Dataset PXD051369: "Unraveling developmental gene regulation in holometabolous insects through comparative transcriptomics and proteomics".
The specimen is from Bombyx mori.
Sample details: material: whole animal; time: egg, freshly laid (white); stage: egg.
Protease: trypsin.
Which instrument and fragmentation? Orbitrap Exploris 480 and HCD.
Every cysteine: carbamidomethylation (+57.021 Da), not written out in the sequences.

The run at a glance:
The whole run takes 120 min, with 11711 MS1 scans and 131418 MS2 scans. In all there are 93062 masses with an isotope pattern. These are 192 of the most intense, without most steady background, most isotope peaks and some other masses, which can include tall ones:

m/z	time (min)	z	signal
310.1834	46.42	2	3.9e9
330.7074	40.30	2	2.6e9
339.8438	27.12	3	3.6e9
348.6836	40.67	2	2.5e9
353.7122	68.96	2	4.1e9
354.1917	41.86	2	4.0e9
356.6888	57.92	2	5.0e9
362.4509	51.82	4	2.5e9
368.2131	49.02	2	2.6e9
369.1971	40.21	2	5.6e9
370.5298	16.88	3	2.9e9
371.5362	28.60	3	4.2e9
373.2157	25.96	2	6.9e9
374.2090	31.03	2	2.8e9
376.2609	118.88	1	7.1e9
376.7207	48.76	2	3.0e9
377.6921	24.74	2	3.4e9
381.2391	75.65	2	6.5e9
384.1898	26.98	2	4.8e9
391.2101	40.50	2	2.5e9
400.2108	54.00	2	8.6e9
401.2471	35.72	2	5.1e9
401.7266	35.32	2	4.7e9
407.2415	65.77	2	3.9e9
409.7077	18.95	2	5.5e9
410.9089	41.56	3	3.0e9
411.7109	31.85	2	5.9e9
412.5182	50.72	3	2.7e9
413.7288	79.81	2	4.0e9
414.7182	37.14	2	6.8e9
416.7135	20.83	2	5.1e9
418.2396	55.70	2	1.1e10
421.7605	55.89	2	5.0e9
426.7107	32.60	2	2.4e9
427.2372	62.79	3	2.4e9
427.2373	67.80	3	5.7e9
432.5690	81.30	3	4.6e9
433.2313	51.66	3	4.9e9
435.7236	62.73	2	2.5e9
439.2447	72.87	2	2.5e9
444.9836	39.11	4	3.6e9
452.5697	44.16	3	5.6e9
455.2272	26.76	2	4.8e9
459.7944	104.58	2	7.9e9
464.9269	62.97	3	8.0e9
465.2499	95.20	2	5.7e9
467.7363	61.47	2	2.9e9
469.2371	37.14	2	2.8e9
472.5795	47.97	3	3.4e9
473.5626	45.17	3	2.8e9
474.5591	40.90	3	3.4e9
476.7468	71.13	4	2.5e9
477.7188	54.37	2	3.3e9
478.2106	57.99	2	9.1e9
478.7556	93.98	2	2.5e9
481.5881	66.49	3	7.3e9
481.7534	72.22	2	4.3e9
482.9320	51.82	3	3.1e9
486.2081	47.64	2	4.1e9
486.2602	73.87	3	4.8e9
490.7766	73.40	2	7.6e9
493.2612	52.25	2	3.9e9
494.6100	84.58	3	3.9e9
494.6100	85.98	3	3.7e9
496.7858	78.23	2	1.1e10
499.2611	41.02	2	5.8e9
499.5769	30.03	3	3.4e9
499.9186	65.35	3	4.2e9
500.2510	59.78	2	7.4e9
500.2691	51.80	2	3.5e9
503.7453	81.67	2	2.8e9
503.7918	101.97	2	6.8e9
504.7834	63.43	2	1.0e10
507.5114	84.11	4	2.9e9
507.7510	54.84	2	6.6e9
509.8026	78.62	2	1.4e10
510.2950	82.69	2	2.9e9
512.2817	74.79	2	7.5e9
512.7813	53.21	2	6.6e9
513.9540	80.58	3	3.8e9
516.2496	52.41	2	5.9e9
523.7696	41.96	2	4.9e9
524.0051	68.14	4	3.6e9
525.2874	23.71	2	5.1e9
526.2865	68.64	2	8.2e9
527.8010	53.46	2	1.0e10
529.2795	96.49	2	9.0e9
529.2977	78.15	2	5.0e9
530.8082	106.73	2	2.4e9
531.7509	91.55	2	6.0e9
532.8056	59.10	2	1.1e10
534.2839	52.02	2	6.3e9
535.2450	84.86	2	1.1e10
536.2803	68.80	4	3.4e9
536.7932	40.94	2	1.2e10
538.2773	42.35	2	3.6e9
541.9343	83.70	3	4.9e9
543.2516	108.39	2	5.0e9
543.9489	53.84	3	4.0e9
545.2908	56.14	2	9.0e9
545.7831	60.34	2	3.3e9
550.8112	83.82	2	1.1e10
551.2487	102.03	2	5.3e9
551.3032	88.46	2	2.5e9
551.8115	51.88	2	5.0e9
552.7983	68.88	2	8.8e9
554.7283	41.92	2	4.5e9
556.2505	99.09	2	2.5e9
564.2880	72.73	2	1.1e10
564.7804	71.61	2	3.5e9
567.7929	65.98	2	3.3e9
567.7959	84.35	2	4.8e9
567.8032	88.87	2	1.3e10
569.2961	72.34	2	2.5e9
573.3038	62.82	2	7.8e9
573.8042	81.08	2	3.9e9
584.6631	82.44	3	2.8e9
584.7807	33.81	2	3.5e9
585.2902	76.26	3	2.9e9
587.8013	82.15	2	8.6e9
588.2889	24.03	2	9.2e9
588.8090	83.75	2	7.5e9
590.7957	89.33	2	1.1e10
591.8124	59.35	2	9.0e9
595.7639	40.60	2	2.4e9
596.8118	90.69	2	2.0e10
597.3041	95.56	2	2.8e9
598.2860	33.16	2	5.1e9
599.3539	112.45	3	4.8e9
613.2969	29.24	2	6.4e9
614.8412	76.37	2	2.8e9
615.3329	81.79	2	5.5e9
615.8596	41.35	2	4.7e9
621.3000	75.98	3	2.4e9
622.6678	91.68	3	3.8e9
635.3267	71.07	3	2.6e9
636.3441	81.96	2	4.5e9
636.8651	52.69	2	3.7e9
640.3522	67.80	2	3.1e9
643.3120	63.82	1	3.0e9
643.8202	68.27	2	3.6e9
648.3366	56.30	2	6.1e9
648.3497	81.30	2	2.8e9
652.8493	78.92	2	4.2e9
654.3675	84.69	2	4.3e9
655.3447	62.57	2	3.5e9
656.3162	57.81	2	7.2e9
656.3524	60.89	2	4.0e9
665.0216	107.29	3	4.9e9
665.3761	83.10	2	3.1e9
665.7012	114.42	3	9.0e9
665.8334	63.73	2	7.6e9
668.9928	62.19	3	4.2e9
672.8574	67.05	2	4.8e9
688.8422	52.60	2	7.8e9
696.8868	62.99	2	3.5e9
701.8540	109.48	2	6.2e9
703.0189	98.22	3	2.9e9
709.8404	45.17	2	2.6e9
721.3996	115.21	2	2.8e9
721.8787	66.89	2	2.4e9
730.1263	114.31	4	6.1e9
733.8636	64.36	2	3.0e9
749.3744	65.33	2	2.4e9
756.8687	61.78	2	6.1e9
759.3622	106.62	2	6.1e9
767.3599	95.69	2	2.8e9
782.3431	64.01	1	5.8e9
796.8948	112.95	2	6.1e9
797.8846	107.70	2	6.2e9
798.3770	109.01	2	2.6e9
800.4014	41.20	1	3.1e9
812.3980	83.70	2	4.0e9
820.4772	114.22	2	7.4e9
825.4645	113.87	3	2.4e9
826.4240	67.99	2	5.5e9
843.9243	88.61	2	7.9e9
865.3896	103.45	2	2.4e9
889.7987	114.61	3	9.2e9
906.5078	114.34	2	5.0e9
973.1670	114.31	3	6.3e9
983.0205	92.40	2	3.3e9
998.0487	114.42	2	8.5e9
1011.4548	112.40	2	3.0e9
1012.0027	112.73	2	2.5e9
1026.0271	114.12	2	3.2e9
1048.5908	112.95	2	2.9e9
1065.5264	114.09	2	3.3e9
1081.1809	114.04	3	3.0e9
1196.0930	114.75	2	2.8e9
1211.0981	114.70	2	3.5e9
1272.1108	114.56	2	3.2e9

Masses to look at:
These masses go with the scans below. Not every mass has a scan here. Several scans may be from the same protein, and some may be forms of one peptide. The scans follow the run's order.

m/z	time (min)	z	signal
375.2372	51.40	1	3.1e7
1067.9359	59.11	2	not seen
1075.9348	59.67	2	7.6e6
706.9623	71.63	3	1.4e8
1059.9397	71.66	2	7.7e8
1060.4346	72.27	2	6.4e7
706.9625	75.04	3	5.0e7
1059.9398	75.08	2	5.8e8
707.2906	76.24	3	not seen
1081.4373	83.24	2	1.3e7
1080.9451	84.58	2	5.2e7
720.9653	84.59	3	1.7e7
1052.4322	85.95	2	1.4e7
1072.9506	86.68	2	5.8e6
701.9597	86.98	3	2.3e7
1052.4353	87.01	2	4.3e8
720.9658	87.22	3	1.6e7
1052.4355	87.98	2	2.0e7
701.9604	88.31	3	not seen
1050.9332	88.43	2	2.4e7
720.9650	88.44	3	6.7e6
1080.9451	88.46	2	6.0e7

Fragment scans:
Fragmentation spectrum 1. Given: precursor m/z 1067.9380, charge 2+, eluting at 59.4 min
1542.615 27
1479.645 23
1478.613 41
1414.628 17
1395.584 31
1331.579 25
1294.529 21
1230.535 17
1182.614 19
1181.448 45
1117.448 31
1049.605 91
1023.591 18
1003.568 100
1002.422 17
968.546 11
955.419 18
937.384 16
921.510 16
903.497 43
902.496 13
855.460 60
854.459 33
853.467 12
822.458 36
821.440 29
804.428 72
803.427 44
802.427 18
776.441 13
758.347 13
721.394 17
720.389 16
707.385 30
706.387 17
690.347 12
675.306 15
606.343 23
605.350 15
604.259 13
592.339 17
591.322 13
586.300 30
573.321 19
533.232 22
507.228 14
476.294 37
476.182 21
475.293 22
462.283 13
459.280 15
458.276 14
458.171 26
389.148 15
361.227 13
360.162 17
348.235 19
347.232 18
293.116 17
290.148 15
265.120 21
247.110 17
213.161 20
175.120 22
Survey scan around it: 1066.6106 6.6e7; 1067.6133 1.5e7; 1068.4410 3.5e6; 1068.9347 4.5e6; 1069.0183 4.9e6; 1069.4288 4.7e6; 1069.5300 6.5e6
Assignments:
175.12  y1
265.12  a2
290.15  y2
293.12  b2
389.15  b3-H2O
476.18  b4-H2O
533.23  y4
675.31  y6
758.35  y7-CH4SO
937.38  y8
1002.42  y9-CH4SO
1117.45  y10-CH4SO
1181.45  y10
1230.54  y11-CH4SO
1294.53  y11
1331.58  y12-CH4SO
1395.58  y12
1478.61  y13-CH4SO
1542.62  y13
ID: EYNSVM(ox)TLDEDM(ox)AANEDR, confident
From: Low molecular mass lipoprotein PBMHP-6 (P09334)

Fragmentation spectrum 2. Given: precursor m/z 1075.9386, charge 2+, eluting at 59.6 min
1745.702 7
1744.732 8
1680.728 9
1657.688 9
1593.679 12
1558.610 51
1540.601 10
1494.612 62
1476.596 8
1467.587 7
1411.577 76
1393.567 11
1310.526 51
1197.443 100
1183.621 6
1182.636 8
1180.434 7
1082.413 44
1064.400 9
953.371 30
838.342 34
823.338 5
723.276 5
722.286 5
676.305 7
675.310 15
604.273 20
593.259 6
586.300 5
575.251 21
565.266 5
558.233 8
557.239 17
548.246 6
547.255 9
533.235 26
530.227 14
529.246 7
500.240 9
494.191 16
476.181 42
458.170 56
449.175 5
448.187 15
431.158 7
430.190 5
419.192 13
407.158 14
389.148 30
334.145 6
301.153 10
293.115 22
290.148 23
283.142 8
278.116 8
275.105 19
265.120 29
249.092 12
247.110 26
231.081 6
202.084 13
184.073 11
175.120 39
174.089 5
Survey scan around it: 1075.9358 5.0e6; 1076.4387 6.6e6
Compared with scan 1, this peptide measures about 16.00 Da heavier. Shared peaks include scan 1's b2, y1, y2, y4 and y6. Moved by the same mass: scan 1's y8 to 953.37, y10 to 1197.44, y11 to 1310.53, y12 to 1411.58, y13 to 1558.61.
Assignments:
174.09  internal-NS-CO
175.12  y1
184.07  internal-NS-H2O
202.08  internal-NS
231.08  internal-M(ox)T-H2O
249.09  internal-M(ox)T
265.12  a2
275.11  b2-H2O
278.12  internal-YN
283.14  internal-NSV-H2O
290.15  y2
293.12  b2
301.15  internal-NSV
334.15  internal-SVM(ox)
389.15  b3-H2O
407.16  b3
419.19  y3
448.19  internal-NSVM(ox)
476.18  b4-H2O
494.19  b4
533.24  y4
565.27  a5
575.25  b5-H2O
593.26  b5
604.27  y5
675.31  y6
722.29  b6-H2O
723.28  b6-NH3
823.34  b7-H2O
838.34  y7
953.37  y8
1064.40  y9-H2O
1082.41  y9
1197.44  y10
1310.53  y11
1393.57  y12-H2O
1411.58  y12
1494.61  y13-CH4SO
1540.60  y13-H2O
1558.61  y13
1593.68  y14-CH4SO
1657.69  y14
ID: EYNSVM(ox)TLDEDM(diox)AANEDR, probable
From: Low molecular mass lipoprotein PBMHP-6 (P09334)

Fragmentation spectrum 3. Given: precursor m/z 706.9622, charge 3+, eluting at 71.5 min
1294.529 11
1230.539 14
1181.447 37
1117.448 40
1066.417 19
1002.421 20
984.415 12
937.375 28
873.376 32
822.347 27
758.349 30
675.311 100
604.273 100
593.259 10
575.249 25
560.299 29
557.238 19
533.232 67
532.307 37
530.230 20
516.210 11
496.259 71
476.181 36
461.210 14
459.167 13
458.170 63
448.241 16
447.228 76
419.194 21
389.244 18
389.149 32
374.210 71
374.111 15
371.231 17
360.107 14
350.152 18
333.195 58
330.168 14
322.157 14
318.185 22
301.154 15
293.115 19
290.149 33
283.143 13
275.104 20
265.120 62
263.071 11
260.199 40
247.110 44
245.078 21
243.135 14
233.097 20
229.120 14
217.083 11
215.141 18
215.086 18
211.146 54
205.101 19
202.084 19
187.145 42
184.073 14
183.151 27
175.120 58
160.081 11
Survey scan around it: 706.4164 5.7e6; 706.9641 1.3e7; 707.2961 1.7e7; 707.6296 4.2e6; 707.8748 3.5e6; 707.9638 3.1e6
Against scan 1, this peptide measures about 16.00 Da lighter. Shared peaks include that scan's b2, y1, y2, y4, y6, y8, y10 and y11.
Assignments:
175.12  y1
265.12  a2
275.10  b2-H2O
283.14  internal-NSV-H2O
290.15  y2
293.12  b2
301.15  internal-NSV
330.17  internal-TLD
360.11  internal-DED
389.15  b3-H2O
419.19  y3
461.21  internal-MTLD
476.18  b4-H2O
516.21  y4-NH3
533.23  y4
575.25  b5-H2O
593.26  b5
604.27  y5
675.31  y6
758.35  y7-CH4SO
822.35  y7
873.38  y8-CH4SO
937.38  y8
1002.42  y9-CH4SO
1066.42  y9
1117.45  y10-CH4SO
1181.45  y10
1230.54  y11-CH4SO
1294.53  y11
ID: EYNSVMTLDEDM(ox)AANEDR, confident
From: Low molecular mass lipoprotein PBMHP-6 (P09334)

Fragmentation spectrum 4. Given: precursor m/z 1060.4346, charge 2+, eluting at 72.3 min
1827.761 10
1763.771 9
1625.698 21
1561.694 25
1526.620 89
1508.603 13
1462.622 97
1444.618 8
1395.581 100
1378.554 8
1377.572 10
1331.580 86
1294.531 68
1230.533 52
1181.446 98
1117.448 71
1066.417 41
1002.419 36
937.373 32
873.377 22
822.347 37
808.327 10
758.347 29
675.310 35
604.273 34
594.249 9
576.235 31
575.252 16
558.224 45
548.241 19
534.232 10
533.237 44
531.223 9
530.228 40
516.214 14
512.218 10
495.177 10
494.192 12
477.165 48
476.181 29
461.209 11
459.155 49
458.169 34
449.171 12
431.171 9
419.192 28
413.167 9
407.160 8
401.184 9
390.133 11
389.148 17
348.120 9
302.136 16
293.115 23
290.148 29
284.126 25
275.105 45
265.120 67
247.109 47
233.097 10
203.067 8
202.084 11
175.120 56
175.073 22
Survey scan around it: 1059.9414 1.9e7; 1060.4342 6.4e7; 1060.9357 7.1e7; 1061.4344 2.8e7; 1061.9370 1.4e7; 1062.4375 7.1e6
Assignments:
175.12  y1
202.08  internal-NS
233.10  internal-MT
265.12  a2
275.11  b2-H2O
290.15  y2
293.12  b2
389.15  b3-H2O
390.13  b3-NH3
401.18  y3-H2O
407.16  b3
419.19  y3
461.21  internal-MTLD
476.18  b4-H2O
477.17  b4-NH3
494.19  b4
516.21  y4-NH3
533.24  y4
575.25  b5-H2O
576.24  b5-NH3
604.27  y5
675.31  y6
758.35  y7-CH4SO
808.33  b7-NH3
822.35  y7
873.38  y8-CH4SO
937.37  y8
1002.42  y9-CH4SO
1066.42  y9
1117.45  y10-CH4SO
1181.45  y10
1230.53  y11-CH4SO
1294.53  y11
1331.58  y12-CH4SO
1377.57  y12-H2O
1378.55  y12-NH3
1395.58  y12
1462.62  y13-CH4SO
1508.60  y13-H2O
1526.62  y13
1561.69  y14-CH4SO
1625.70  y14
ID: EYNSVMTLDEDM(ox)AANEDR at M+1, probable
From: Low molecular mass lipoprotein PBMHP-6 (P09334)

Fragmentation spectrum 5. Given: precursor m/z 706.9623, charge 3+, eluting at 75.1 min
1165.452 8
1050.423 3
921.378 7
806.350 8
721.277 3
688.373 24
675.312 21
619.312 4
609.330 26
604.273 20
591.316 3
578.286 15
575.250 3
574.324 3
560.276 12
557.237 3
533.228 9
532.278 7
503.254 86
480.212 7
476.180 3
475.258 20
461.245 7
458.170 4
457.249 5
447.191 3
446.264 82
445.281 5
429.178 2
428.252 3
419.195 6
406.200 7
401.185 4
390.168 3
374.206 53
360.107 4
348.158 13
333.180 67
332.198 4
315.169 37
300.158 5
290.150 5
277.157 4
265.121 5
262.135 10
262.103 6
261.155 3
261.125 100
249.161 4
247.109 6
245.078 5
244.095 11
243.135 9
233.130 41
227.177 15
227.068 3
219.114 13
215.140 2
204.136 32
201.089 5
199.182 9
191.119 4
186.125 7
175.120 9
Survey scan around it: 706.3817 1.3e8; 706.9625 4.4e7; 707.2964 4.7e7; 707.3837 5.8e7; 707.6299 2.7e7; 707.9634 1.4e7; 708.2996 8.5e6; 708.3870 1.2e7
Same precursor as scan 3, but 4 min later. A modification may sit on another residue here, which would move the fragments between the two sites. Recurring here: that scan's y1, y2, y3, y5 and y6.
Assignments:
175.12  y1
265.12  a2
290.15  y2
401.19  y3-H2O
419.20  y3
476.18  b4-H2O
575.25  b5-H2O
604.27  y5
675.31  y6
806.35  y7
921.38  y8
1050.42  y9
1165.45  y10
ID: EYNSVM(ox)TLDEDMAANEDR, probable
From: Low molecular mass lipoprotein PBMHP-6 (P09334)

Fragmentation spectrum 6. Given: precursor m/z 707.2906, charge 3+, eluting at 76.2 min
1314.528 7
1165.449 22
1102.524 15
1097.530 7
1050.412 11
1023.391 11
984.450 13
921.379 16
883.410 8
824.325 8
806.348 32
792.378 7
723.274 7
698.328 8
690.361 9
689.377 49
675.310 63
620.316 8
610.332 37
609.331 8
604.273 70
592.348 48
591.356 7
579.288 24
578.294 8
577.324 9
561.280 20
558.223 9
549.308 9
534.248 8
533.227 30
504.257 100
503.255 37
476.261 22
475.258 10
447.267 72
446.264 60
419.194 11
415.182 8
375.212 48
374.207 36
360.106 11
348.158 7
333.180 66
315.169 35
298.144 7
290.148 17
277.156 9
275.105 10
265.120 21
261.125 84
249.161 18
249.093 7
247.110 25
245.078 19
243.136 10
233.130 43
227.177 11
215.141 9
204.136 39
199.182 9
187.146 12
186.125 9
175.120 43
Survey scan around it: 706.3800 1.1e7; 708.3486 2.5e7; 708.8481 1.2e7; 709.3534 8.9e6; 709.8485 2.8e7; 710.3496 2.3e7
Relative to scan 5, this peptide measures about 0.98 Da heavier. Shared peaks include that scan's y1, y2, y3, y5, y6, y7, y8 and y10.
Assignments:
175.12  y1
265.12  a2
275.11  b2-H2O
290.15  y2
348.16  internal-VM(ox)T
360.11  internal-DED
419.19  y3
604.27  y5
675.31  y6
723.27  b6-H2O
806.35  y7
824.33  b7-H2O
921.38  y8
1165.45  y10
ID: EYN(deam)SVM(ox)TLDEDMAANEDR, probable
From: Low molecular mass lipoprotein PBMHP-6 (P09334)

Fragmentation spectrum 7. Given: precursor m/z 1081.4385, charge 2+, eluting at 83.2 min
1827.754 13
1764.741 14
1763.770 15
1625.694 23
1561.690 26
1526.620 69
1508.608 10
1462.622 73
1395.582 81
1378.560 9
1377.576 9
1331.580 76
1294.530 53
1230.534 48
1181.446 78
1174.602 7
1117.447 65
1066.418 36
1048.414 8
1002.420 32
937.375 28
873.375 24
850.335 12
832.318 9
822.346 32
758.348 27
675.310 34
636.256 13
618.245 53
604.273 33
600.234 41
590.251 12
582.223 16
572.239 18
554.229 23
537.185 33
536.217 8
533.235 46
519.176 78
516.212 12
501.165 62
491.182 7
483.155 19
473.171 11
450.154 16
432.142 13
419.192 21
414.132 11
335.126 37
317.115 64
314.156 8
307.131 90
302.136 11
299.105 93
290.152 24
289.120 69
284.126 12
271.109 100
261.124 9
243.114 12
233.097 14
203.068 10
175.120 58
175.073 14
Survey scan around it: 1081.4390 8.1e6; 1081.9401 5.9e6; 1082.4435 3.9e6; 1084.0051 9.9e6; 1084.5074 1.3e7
Assignments:
175.12  y1
233.10  internal-MT
419.19  y3
516.21  y4-NH3
533.24  y4
582.22  y10-H2O++
604.27  y5
675.31  y6
758.35  y7-CH4SO
822.35  y7
873.38  y8-CH4SO
937.38  y8
1002.42  y9-CH4SO
1048.41  y9-H2O
1066.42  y9
1117.45  y10-CH4SO
1181.45  y10
1230.53  y11-CH4SO
1294.53  y11
1331.58  y12-CH4SO
1377.58  y12-H2O
1378.56  y12-NH3
1395.58  y12
1462.62  y13-CH4SO
1508.61  y13-H2O
1526.62  y13
1561.69  y14-CH4SO
1625.69  y14
ID: (carb)-EYNSVMTLDEDM(ox)AANEDR, possible
From: Low molecular mass lipoprotein PBMHP-6 (P09334), if the peptide is right

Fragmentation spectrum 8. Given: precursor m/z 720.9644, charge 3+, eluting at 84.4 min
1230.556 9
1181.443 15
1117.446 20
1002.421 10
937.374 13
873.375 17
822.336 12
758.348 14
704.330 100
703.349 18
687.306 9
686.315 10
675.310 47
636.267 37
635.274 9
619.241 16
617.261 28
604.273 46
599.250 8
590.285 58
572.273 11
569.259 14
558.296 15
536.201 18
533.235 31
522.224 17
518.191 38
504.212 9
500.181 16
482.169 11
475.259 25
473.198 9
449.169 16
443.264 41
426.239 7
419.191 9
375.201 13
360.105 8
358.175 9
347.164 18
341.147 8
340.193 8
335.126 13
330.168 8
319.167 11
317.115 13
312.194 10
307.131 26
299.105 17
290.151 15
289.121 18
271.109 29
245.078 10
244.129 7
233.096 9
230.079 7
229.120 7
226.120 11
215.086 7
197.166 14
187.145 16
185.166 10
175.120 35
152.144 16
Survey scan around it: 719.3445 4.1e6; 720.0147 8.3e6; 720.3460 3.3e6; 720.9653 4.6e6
Compared with scan 1, this peptide measures about 26.01 Da heavier. Recurring here: that scan's y1, y2, y4, y6, y8 and y10.
Assignments:
175.12  y1
290.15  y2
307.13  a2
317.12  b2-H2O
330.17  internal-TLD
335.13  b2
360.11  internal-DED
419.19  y3
449.17  b3
518.19  b4-H2O
533.24  y4
536.20  b4
604.27  y5
617.26  b5-H2O
635.27  b5
675.31  y6
758.35  y7-CH4SO
873.38  y8-CH4SO
937.37  y8
1002.42  y9-CH4SO
1117.45  y10-CH4SO
1181.44  y10
ID: (ac)-EYNSVMTLDEDM(ox)AANEDR, probable
From: Low molecular mass lipoprotein PBMHP-6 (P09334)

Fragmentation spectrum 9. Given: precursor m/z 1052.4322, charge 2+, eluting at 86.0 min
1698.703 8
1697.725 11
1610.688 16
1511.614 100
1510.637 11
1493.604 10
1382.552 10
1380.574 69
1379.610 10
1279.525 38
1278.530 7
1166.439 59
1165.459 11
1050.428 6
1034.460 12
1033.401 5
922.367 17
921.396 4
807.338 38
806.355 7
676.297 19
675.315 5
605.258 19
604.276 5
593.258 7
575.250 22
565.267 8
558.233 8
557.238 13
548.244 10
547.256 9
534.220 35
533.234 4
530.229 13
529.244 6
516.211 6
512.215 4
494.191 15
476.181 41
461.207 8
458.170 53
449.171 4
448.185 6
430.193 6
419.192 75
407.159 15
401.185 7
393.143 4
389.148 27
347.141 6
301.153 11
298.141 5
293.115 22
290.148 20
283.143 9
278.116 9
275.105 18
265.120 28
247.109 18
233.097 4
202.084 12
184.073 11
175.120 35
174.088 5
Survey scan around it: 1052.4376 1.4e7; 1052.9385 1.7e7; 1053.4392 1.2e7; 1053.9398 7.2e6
Against scan 6, this peptide measures about 16.00 Da lighter. Recurring here: that scan's y1, y2 and y3.
Assignments:
174.09  internal-NS-CO
175.12  y1
184.07  internal-NS-H2O
202.08  internal-NS
233.10  internal-MT
265.12  a2
275.11  b2-H2O
278.12  internal-YN
283.14  internal-NSV-H2O
290.15  y2
293.12  b2
301.15  internal-NSV
389.15  b3-H2O
401.19  y3-H2O
407.16  b3
419.19  y3
476.18  b4-H2O
494.19  b4
516.21  y4-H2O
534.22  y4
565.27  a5
575.25  b5-H2O
593.26  b5
605.26  y5
676.30  y6
807.34  y7
922.37  y8
1033.40  y9-H2O
1166.44  y10
1279.53  y11
1380.57  y12
1493.60  y13-H2O
1511.61  y13
1610.69  y14
1697.73  y15
ID: EYNSVMTLDEDMAAN(deam)EDR, confident
From: Low molecular mass lipoprotein PBMHP-6 (P09334)

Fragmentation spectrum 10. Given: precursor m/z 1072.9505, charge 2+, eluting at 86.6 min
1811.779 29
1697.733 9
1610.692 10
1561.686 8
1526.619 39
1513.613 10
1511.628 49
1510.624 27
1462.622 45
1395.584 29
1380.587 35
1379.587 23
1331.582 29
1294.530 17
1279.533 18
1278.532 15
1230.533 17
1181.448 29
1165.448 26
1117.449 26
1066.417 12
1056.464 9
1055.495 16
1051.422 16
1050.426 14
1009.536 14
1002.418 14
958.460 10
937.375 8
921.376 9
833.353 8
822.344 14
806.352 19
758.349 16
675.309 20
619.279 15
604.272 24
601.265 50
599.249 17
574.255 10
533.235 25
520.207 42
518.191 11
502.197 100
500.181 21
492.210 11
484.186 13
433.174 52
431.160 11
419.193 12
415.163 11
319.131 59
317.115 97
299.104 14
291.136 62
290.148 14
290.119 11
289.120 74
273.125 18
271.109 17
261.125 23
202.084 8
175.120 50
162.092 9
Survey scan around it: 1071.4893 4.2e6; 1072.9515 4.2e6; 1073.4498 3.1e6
Relative to scan 1, the neutral mass is about 10.02 Da heavier. The peaks in common include scan 1's y1, y2, y4, y6, y8, y10, y11 and y12.
Assignments:
175.12  y1
202.08  internal-NS
290.12  internal-M(ox)AA
290.15  y2
291.14  a2
319.13  b2
415.16  b3-H2O
419.19  y3
433.17  b3
492.21  a4
502.20  b4-H2O
520.21  b4
533.24  y4
601.27  b5-H2O
604.27  y5
619.28  b5
675.31  y6
758.35  y7-CH4SO
822.34  y7
833.35  b7-H2O
937.38  y8
1002.42  y9-CH4SO
1066.42  y9
1117.45  y10-CH4SO
1181.45  y10
1230.53  y11-CH4SO
1294.53  y11
1331.58  y12-CH4SO
1395.58  y12
1462.62  y13-CH4SO
1526.62  y13
1561.69  y14-CH4SO
ID: (+26)-EYNSVMTLDEDM(ox)AANEDR, probable
From: Low molecular mass lipoprotein PBMHP-6 (P09334)

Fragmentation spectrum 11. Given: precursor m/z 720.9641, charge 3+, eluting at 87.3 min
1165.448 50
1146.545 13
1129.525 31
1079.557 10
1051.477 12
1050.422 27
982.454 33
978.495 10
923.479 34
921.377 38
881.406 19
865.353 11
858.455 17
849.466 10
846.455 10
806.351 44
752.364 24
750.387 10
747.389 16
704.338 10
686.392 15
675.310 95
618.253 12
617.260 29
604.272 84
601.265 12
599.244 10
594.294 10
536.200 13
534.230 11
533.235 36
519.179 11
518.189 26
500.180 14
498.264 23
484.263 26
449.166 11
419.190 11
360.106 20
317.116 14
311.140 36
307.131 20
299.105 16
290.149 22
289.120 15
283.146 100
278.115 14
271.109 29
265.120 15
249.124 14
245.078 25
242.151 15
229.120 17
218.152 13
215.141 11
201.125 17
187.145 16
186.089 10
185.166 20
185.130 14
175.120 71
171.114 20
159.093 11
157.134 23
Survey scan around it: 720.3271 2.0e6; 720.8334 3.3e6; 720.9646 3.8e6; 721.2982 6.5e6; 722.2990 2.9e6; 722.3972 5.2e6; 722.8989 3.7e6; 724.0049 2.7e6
Same precursor as scan 8, but 3 min later. A modification may sit on another residue here, which would move the fragments between the two sites. The peaks in common include scan 8's b3, b4, y1, y2, y3, y4, y5 and y6.
Assignments:
175.12  y1
186.09  internal-AN
187.15  internal-TL-CO
201.13  internal-LD-CO
215.14  internal-TL
229.12  internal-LD
245.08  internal-DE
278.12  internal-YN
290.15  y2
307.13  a2
317.12  b2-H2O
360.11  internal-DED
419.19  y3
449.17  b3
518.19  b4-H2O
519.18  b4-NH3
533.24  y4
536.20  b4
604.27  y5
617.26  b5-H2O
675.31  y6
806.35  y7
865.35  b7-H2O
921.38  y8
1050.42  y9
1165.45  y10
ID: (ac)-EYNSVM(ox)TLDEDMAANEDR, likely
From: Low molecular mass lipoprotein PBMHP-6 (P09334), if the peptide is right

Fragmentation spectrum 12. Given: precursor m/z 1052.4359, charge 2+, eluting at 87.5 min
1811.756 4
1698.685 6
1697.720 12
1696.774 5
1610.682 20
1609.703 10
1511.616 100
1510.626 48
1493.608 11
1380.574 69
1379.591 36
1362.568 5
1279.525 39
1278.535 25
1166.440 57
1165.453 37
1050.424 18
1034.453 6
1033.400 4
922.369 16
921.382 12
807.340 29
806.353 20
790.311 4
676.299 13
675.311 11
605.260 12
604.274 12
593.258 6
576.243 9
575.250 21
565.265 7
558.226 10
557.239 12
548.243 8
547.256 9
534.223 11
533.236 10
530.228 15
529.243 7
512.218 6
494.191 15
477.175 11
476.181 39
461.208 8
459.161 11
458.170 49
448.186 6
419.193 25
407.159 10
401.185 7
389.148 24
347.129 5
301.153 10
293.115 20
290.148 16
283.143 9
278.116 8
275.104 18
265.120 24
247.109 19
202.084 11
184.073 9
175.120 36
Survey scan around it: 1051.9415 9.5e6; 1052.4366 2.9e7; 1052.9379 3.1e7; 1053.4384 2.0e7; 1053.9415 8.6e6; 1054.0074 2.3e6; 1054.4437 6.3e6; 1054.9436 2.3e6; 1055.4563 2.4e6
The same precursor as scan 9, but 2 min later. Shared peaks include that scan's y7, y8, y10, y11, y12, y13, y14 and y15.
Assignments:
175.12  y1
184.07  internal-NS-H2O
202.08  internal-NS
265.12  a2
275.10  b2-H2O
278.12  internal-YN
283.14  internal-NSV-H2O
290.15  y2
293.12  b2
301.15  internal-NSV
389.15  b3-H2O
401.19  y3-H2O
407.16  b3
419.19  y3
476.18  b4-H2O
494.19  b4
534.22  y4
565.27  a5
575.25  b5-H2O
576.24  b5-NH3
593.26  b5
605.26  y5
676.30  y6
790.31  y7-NH3
807.34  y7
922.37  y8
1033.40  y9-H2O
1166.44  y10
1279.53  y11
1362.57  y12-H2O
1380.57  y12
1493.61  y13-H2O
1511.62  y13
1610.68  y14
1697.72  y15
1811.76  y16
ID: EYNSVMTLDEDMAAN(deam)EDR, probable
From: Low molecular mass lipoprotein PBMHP-6 (P09334)

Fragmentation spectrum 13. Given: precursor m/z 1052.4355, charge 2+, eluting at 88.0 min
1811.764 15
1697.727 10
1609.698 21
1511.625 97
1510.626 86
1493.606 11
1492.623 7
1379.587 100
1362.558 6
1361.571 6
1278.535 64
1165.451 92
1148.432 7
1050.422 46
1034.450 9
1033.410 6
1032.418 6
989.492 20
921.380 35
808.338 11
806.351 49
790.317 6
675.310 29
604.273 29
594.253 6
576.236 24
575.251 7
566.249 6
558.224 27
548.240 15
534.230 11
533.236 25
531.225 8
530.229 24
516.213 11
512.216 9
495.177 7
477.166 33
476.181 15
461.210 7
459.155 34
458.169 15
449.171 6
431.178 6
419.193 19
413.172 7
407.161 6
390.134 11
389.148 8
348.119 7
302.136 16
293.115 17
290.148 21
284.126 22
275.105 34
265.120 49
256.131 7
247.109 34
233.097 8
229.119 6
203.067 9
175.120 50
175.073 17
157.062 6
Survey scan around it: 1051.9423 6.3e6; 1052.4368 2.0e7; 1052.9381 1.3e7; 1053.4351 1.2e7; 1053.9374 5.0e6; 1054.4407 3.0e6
Assignments: none
ID: no confident match

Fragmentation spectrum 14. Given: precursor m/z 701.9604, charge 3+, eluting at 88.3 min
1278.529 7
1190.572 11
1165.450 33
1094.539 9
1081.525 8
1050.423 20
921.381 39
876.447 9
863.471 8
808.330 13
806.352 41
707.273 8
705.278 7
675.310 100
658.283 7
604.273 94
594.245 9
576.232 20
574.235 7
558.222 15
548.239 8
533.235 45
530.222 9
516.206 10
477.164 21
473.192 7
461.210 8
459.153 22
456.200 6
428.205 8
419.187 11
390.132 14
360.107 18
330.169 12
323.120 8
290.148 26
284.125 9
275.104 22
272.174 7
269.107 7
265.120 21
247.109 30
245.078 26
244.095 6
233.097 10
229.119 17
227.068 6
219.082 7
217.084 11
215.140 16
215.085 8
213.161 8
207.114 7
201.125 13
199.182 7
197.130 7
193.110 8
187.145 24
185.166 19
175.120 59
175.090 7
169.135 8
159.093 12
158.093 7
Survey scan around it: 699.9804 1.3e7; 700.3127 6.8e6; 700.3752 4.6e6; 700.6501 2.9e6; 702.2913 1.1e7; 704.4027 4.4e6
Same neutral mass as scan 12, at another charge. A modification may sit on another residue here, which would move the fragments between the two sites. The peaks in common include that scan's y1, y2 and y3.
Assignments:
158.09  y1-NH3
175.12  y1
187.15  internal-TL-CO
197.13  internal-TL-H2O
201.13  internal-LD-CO
215.09  internal-MT-H2O
215.14  internal-TL
217.08  internal-DE-CO
227.07  internal-DE-H2O
229.12  internal-LD
233.10  internal-MT
244.10  internal-NE
245.08  internal-DE
265.12  a2
275.10  b2-H2O
290.15  y2
330.17  internal-TLD
360.11  internal-DED
390.13  b3-H2O
419.19  y3
461.21  internal-MTLD
473.19  internal-LDED
477.16  b4-H2O
516.21  y4-NH3
533.24  y4
576.23  b5-H2O
594.25  b5
604.27  y5
658.28  y6-NH3
675.31  y6
707.27  b6-H2O
806.35  y7
808.33  b7-H2O
921.38  y8
1050.42  y9
1165.45  y10
1278.53  y11
ID: EYN(deam)SVMTLDEDMAANEDR, confident
From: Low molecular mass lipoprotein PBMHP-6 (P09334)

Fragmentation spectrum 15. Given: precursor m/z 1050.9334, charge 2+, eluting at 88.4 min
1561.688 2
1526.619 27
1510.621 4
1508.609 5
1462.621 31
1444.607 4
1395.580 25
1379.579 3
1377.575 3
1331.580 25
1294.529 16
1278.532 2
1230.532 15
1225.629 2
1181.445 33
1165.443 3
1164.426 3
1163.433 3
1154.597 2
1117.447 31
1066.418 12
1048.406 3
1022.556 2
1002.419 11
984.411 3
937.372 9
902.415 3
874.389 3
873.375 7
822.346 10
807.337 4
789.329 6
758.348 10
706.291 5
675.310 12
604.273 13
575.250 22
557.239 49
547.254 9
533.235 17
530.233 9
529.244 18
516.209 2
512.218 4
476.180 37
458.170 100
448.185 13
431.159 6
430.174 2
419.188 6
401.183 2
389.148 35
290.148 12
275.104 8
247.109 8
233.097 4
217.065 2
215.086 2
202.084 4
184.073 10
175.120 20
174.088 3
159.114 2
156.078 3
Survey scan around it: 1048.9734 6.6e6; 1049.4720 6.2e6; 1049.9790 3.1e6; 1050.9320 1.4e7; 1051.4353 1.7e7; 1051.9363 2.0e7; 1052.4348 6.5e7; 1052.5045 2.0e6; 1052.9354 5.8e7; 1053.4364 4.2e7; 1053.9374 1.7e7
Relative to scan 3, this peptide measures about 18.01 Da lighter. Shared peaks include scan 3's y4, y5, y6, y7, y8, y9, y10 and y11. Shifted by that mass: that scan's b2 to 275.10, b5 to 575.25.
Assignments:
174.09  internal-NS-CO
175.12  y1
184.07  internal-NS-H2O
202.08  internal-NS
215.09  internal-MT-H2O
233.10  internal-MT
247.11  a2
275.10  b2
290.15  y2
389.15  b3
401.18  y3-H2O
419.19  y3
448.19  a4
458.17  b4-H2O
476.18  b4
516.21  y4-NH3
533.24  y4
547.25  a5
557.24  b5-H2O
575.25  b5
604.27  y5
675.31  y6
706.29  b6
758.35  y7-CH4SO
789.33  b7-H2O
807.34  b7
822.35  y7
873.38  y8-CH4SO
902.42  b8-H2O
937.37  y8
1002.42  y9-CH4SO
1048.41  y9-H2O
1066.42  y9
1117.45  y10-CH4SO
1163.43  y10-H2O
1164.43  y10-NH3
1181.45  y10
1230.53  y11-CH4SO
1294.53  y11
1331.58  y12-CH4SO
1377.58  y12-H2O
1395.58  y12
1462.62  y13-CH4SO
1508.61  y13-H2O
1526.62  y13
1561.69  y14-CH4SO
ID: (pyro)-EYNSVMTLDEDM(ox)AANEDR, likely
From: Low molecular mass lipoprotein PBMHP-6 (P09334), if the peptide is right

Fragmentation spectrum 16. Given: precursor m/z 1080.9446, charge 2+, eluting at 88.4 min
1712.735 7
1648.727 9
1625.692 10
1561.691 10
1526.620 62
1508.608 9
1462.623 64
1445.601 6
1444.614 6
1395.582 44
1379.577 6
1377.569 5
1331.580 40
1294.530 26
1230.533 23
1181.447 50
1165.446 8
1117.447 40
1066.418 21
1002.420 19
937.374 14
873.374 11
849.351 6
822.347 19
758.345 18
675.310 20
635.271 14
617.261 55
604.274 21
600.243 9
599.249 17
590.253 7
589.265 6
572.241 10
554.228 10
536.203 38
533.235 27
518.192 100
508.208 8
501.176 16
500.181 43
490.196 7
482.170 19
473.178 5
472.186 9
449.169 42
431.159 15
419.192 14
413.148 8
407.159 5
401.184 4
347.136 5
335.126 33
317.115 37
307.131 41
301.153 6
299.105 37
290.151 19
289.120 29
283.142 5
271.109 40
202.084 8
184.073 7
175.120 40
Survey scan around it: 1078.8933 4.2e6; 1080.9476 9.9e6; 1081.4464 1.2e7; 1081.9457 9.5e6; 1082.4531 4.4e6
Same neutral mass as scan 8, at another charge, but 4 min later. Shared peaks include scan 8's y1, y2, y3, y4, y5, y6, y8 and y10.
Assignments:
175.12  y1
184.07  internal-NS-H2O
202.08  internal-NS
283.14  internal-NSV-H2O
290.15  y2
301.15  internal-NSV
307.13  a2
317.12  b2-H2O
335.13  b2
401.18  y3-H2O
419.19  y3
431.16  b3-H2O
449.17  b3
508.21  a4
518.19  b4-H2O
533.24  y4
536.20  b4
604.27  y5
617.26  b5-H2O
635.27  b5
675.31  y6
758.35  y7-CH4SO
822.35  y7
849.35  b7-H2O
873.37  y8-CH4SO
937.37  y8
1002.42  y9-CH4SO
1066.42  y9
1117.45  y10-CH4SO
1181.45  y10
1230.53  y11-CH4SO
1294.53  y11
1331.58  y12-CH4SO
1377.57  y12-H2O
1395.58  y12
1462.62  y13-CH4SO
1508.61  y13-H2O
1526.62  y13
1561.69  y14-CH4SO
1625.69  y14
1648.73  y15-CH4SO
1712.74  y15
ID: (ac)-EYNSVMTLDEDM(ox)AANEDR, probable
From: Low molecular mass lipoprotein PBMHP-6 (P09334)

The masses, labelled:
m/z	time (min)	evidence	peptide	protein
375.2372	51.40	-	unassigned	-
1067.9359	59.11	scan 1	EYNSVM(ox)TLDEDM(ox)AANEDR	Low molecular mass lipoprotein PBMHP-6 (P09334)
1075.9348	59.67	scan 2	EYNSVM(ox)TLDEDM(diox)AANEDR	Low molecular mass lipoprotein PBMHP-6 (P09334)
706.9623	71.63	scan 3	EYNSVMTLDEDM(ox)AANEDR	Low molecular mass lipoprotein PBMHP-6 (P09334)
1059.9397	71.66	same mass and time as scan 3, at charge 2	EYNSVMTLDEDM(ox)AANEDR	Low molecular mass lipoprotein PBMHP-6 (P09334)
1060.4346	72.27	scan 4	EYNSVMTLDEDM(ox)AANEDR at M+1	Low molecular mass lipoprotein PBMHP-6 (P09334)
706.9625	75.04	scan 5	EYNSVM(ox)TLDEDMAANEDR	Low molecular mass lipoprotein PBMHP-6 (P09334)
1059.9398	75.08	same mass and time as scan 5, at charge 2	EYNSVM(ox)TLDEDMAANEDR	Low molecular mass lipoprotein PBMHP-6 (P09334)
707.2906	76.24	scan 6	EYN(deam)SVM(ox)TLDEDMAANEDR	Low molecular mass lipoprotein PBMHP-6 (P09334)
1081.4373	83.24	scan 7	(carb)-EYNSVMTLDEDM(ox)AANEDR (only a guess)	Low molecular mass lipoprotein PBMHP-6 (P09334), if the peptide is right
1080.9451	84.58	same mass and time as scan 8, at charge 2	(ac)-EYNSVMTLDEDM(ox)AANEDR	Low molecular mass lipoprotein PBMHP-6 (P09334)
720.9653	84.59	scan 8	(ac)-EYNSVMTLDEDM(ox)AANEDR	Low molecular mass lipoprotein PBMHP-6 (P09334)
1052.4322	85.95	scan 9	EYNSVMTLDEDMAAN(deam)EDR	Low molecular mass lipoprotein PBMHP-6 (P09334)
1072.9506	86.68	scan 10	(+26)-EYNSVMTLDEDM(ox)AANEDR	Low molecular mass lipoprotein PBMHP-6 (P09334)
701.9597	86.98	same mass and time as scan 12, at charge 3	EYNSVMTLDEDMAAN(deam)EDR	Low molecular mass lipoprotein PBMHP-6 (P09334)
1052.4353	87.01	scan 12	EYNSVMTLDEDMAAN(deam)EDR	Low molecular mass lipoprotein PBMHP-6 (P09334)
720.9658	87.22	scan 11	(ac)-EYNSVM(ox)TLDEDMAANEDR (uncertain)	Low molecular mass lipoprotein PBMHP-6 (P09334), if the peptide is right
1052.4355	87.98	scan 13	unassigned	-
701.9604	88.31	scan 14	EYN(deam)SVMTLDEDMAANEDR	Low molecular mass lipoprotein PBMHP-6 (P09334)
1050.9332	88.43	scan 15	(pyro)-EYNSVMTLDEDM(ox)AANEDR (uncertain)	Low molecular mass lipoprotein PBMHP-6 (P09334), if the peptide is right
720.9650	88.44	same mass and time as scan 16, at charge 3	(ac)-EYNSVMTLDEDM(ox)AANEDR	Low molecular mass lipoprotein PBMHP-6 (P09334)
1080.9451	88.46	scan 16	(ac)-EYNSVMTLDEDM(ox)AANEDR	Low molecular mass lipoprotein PBMHP-6 (P09334)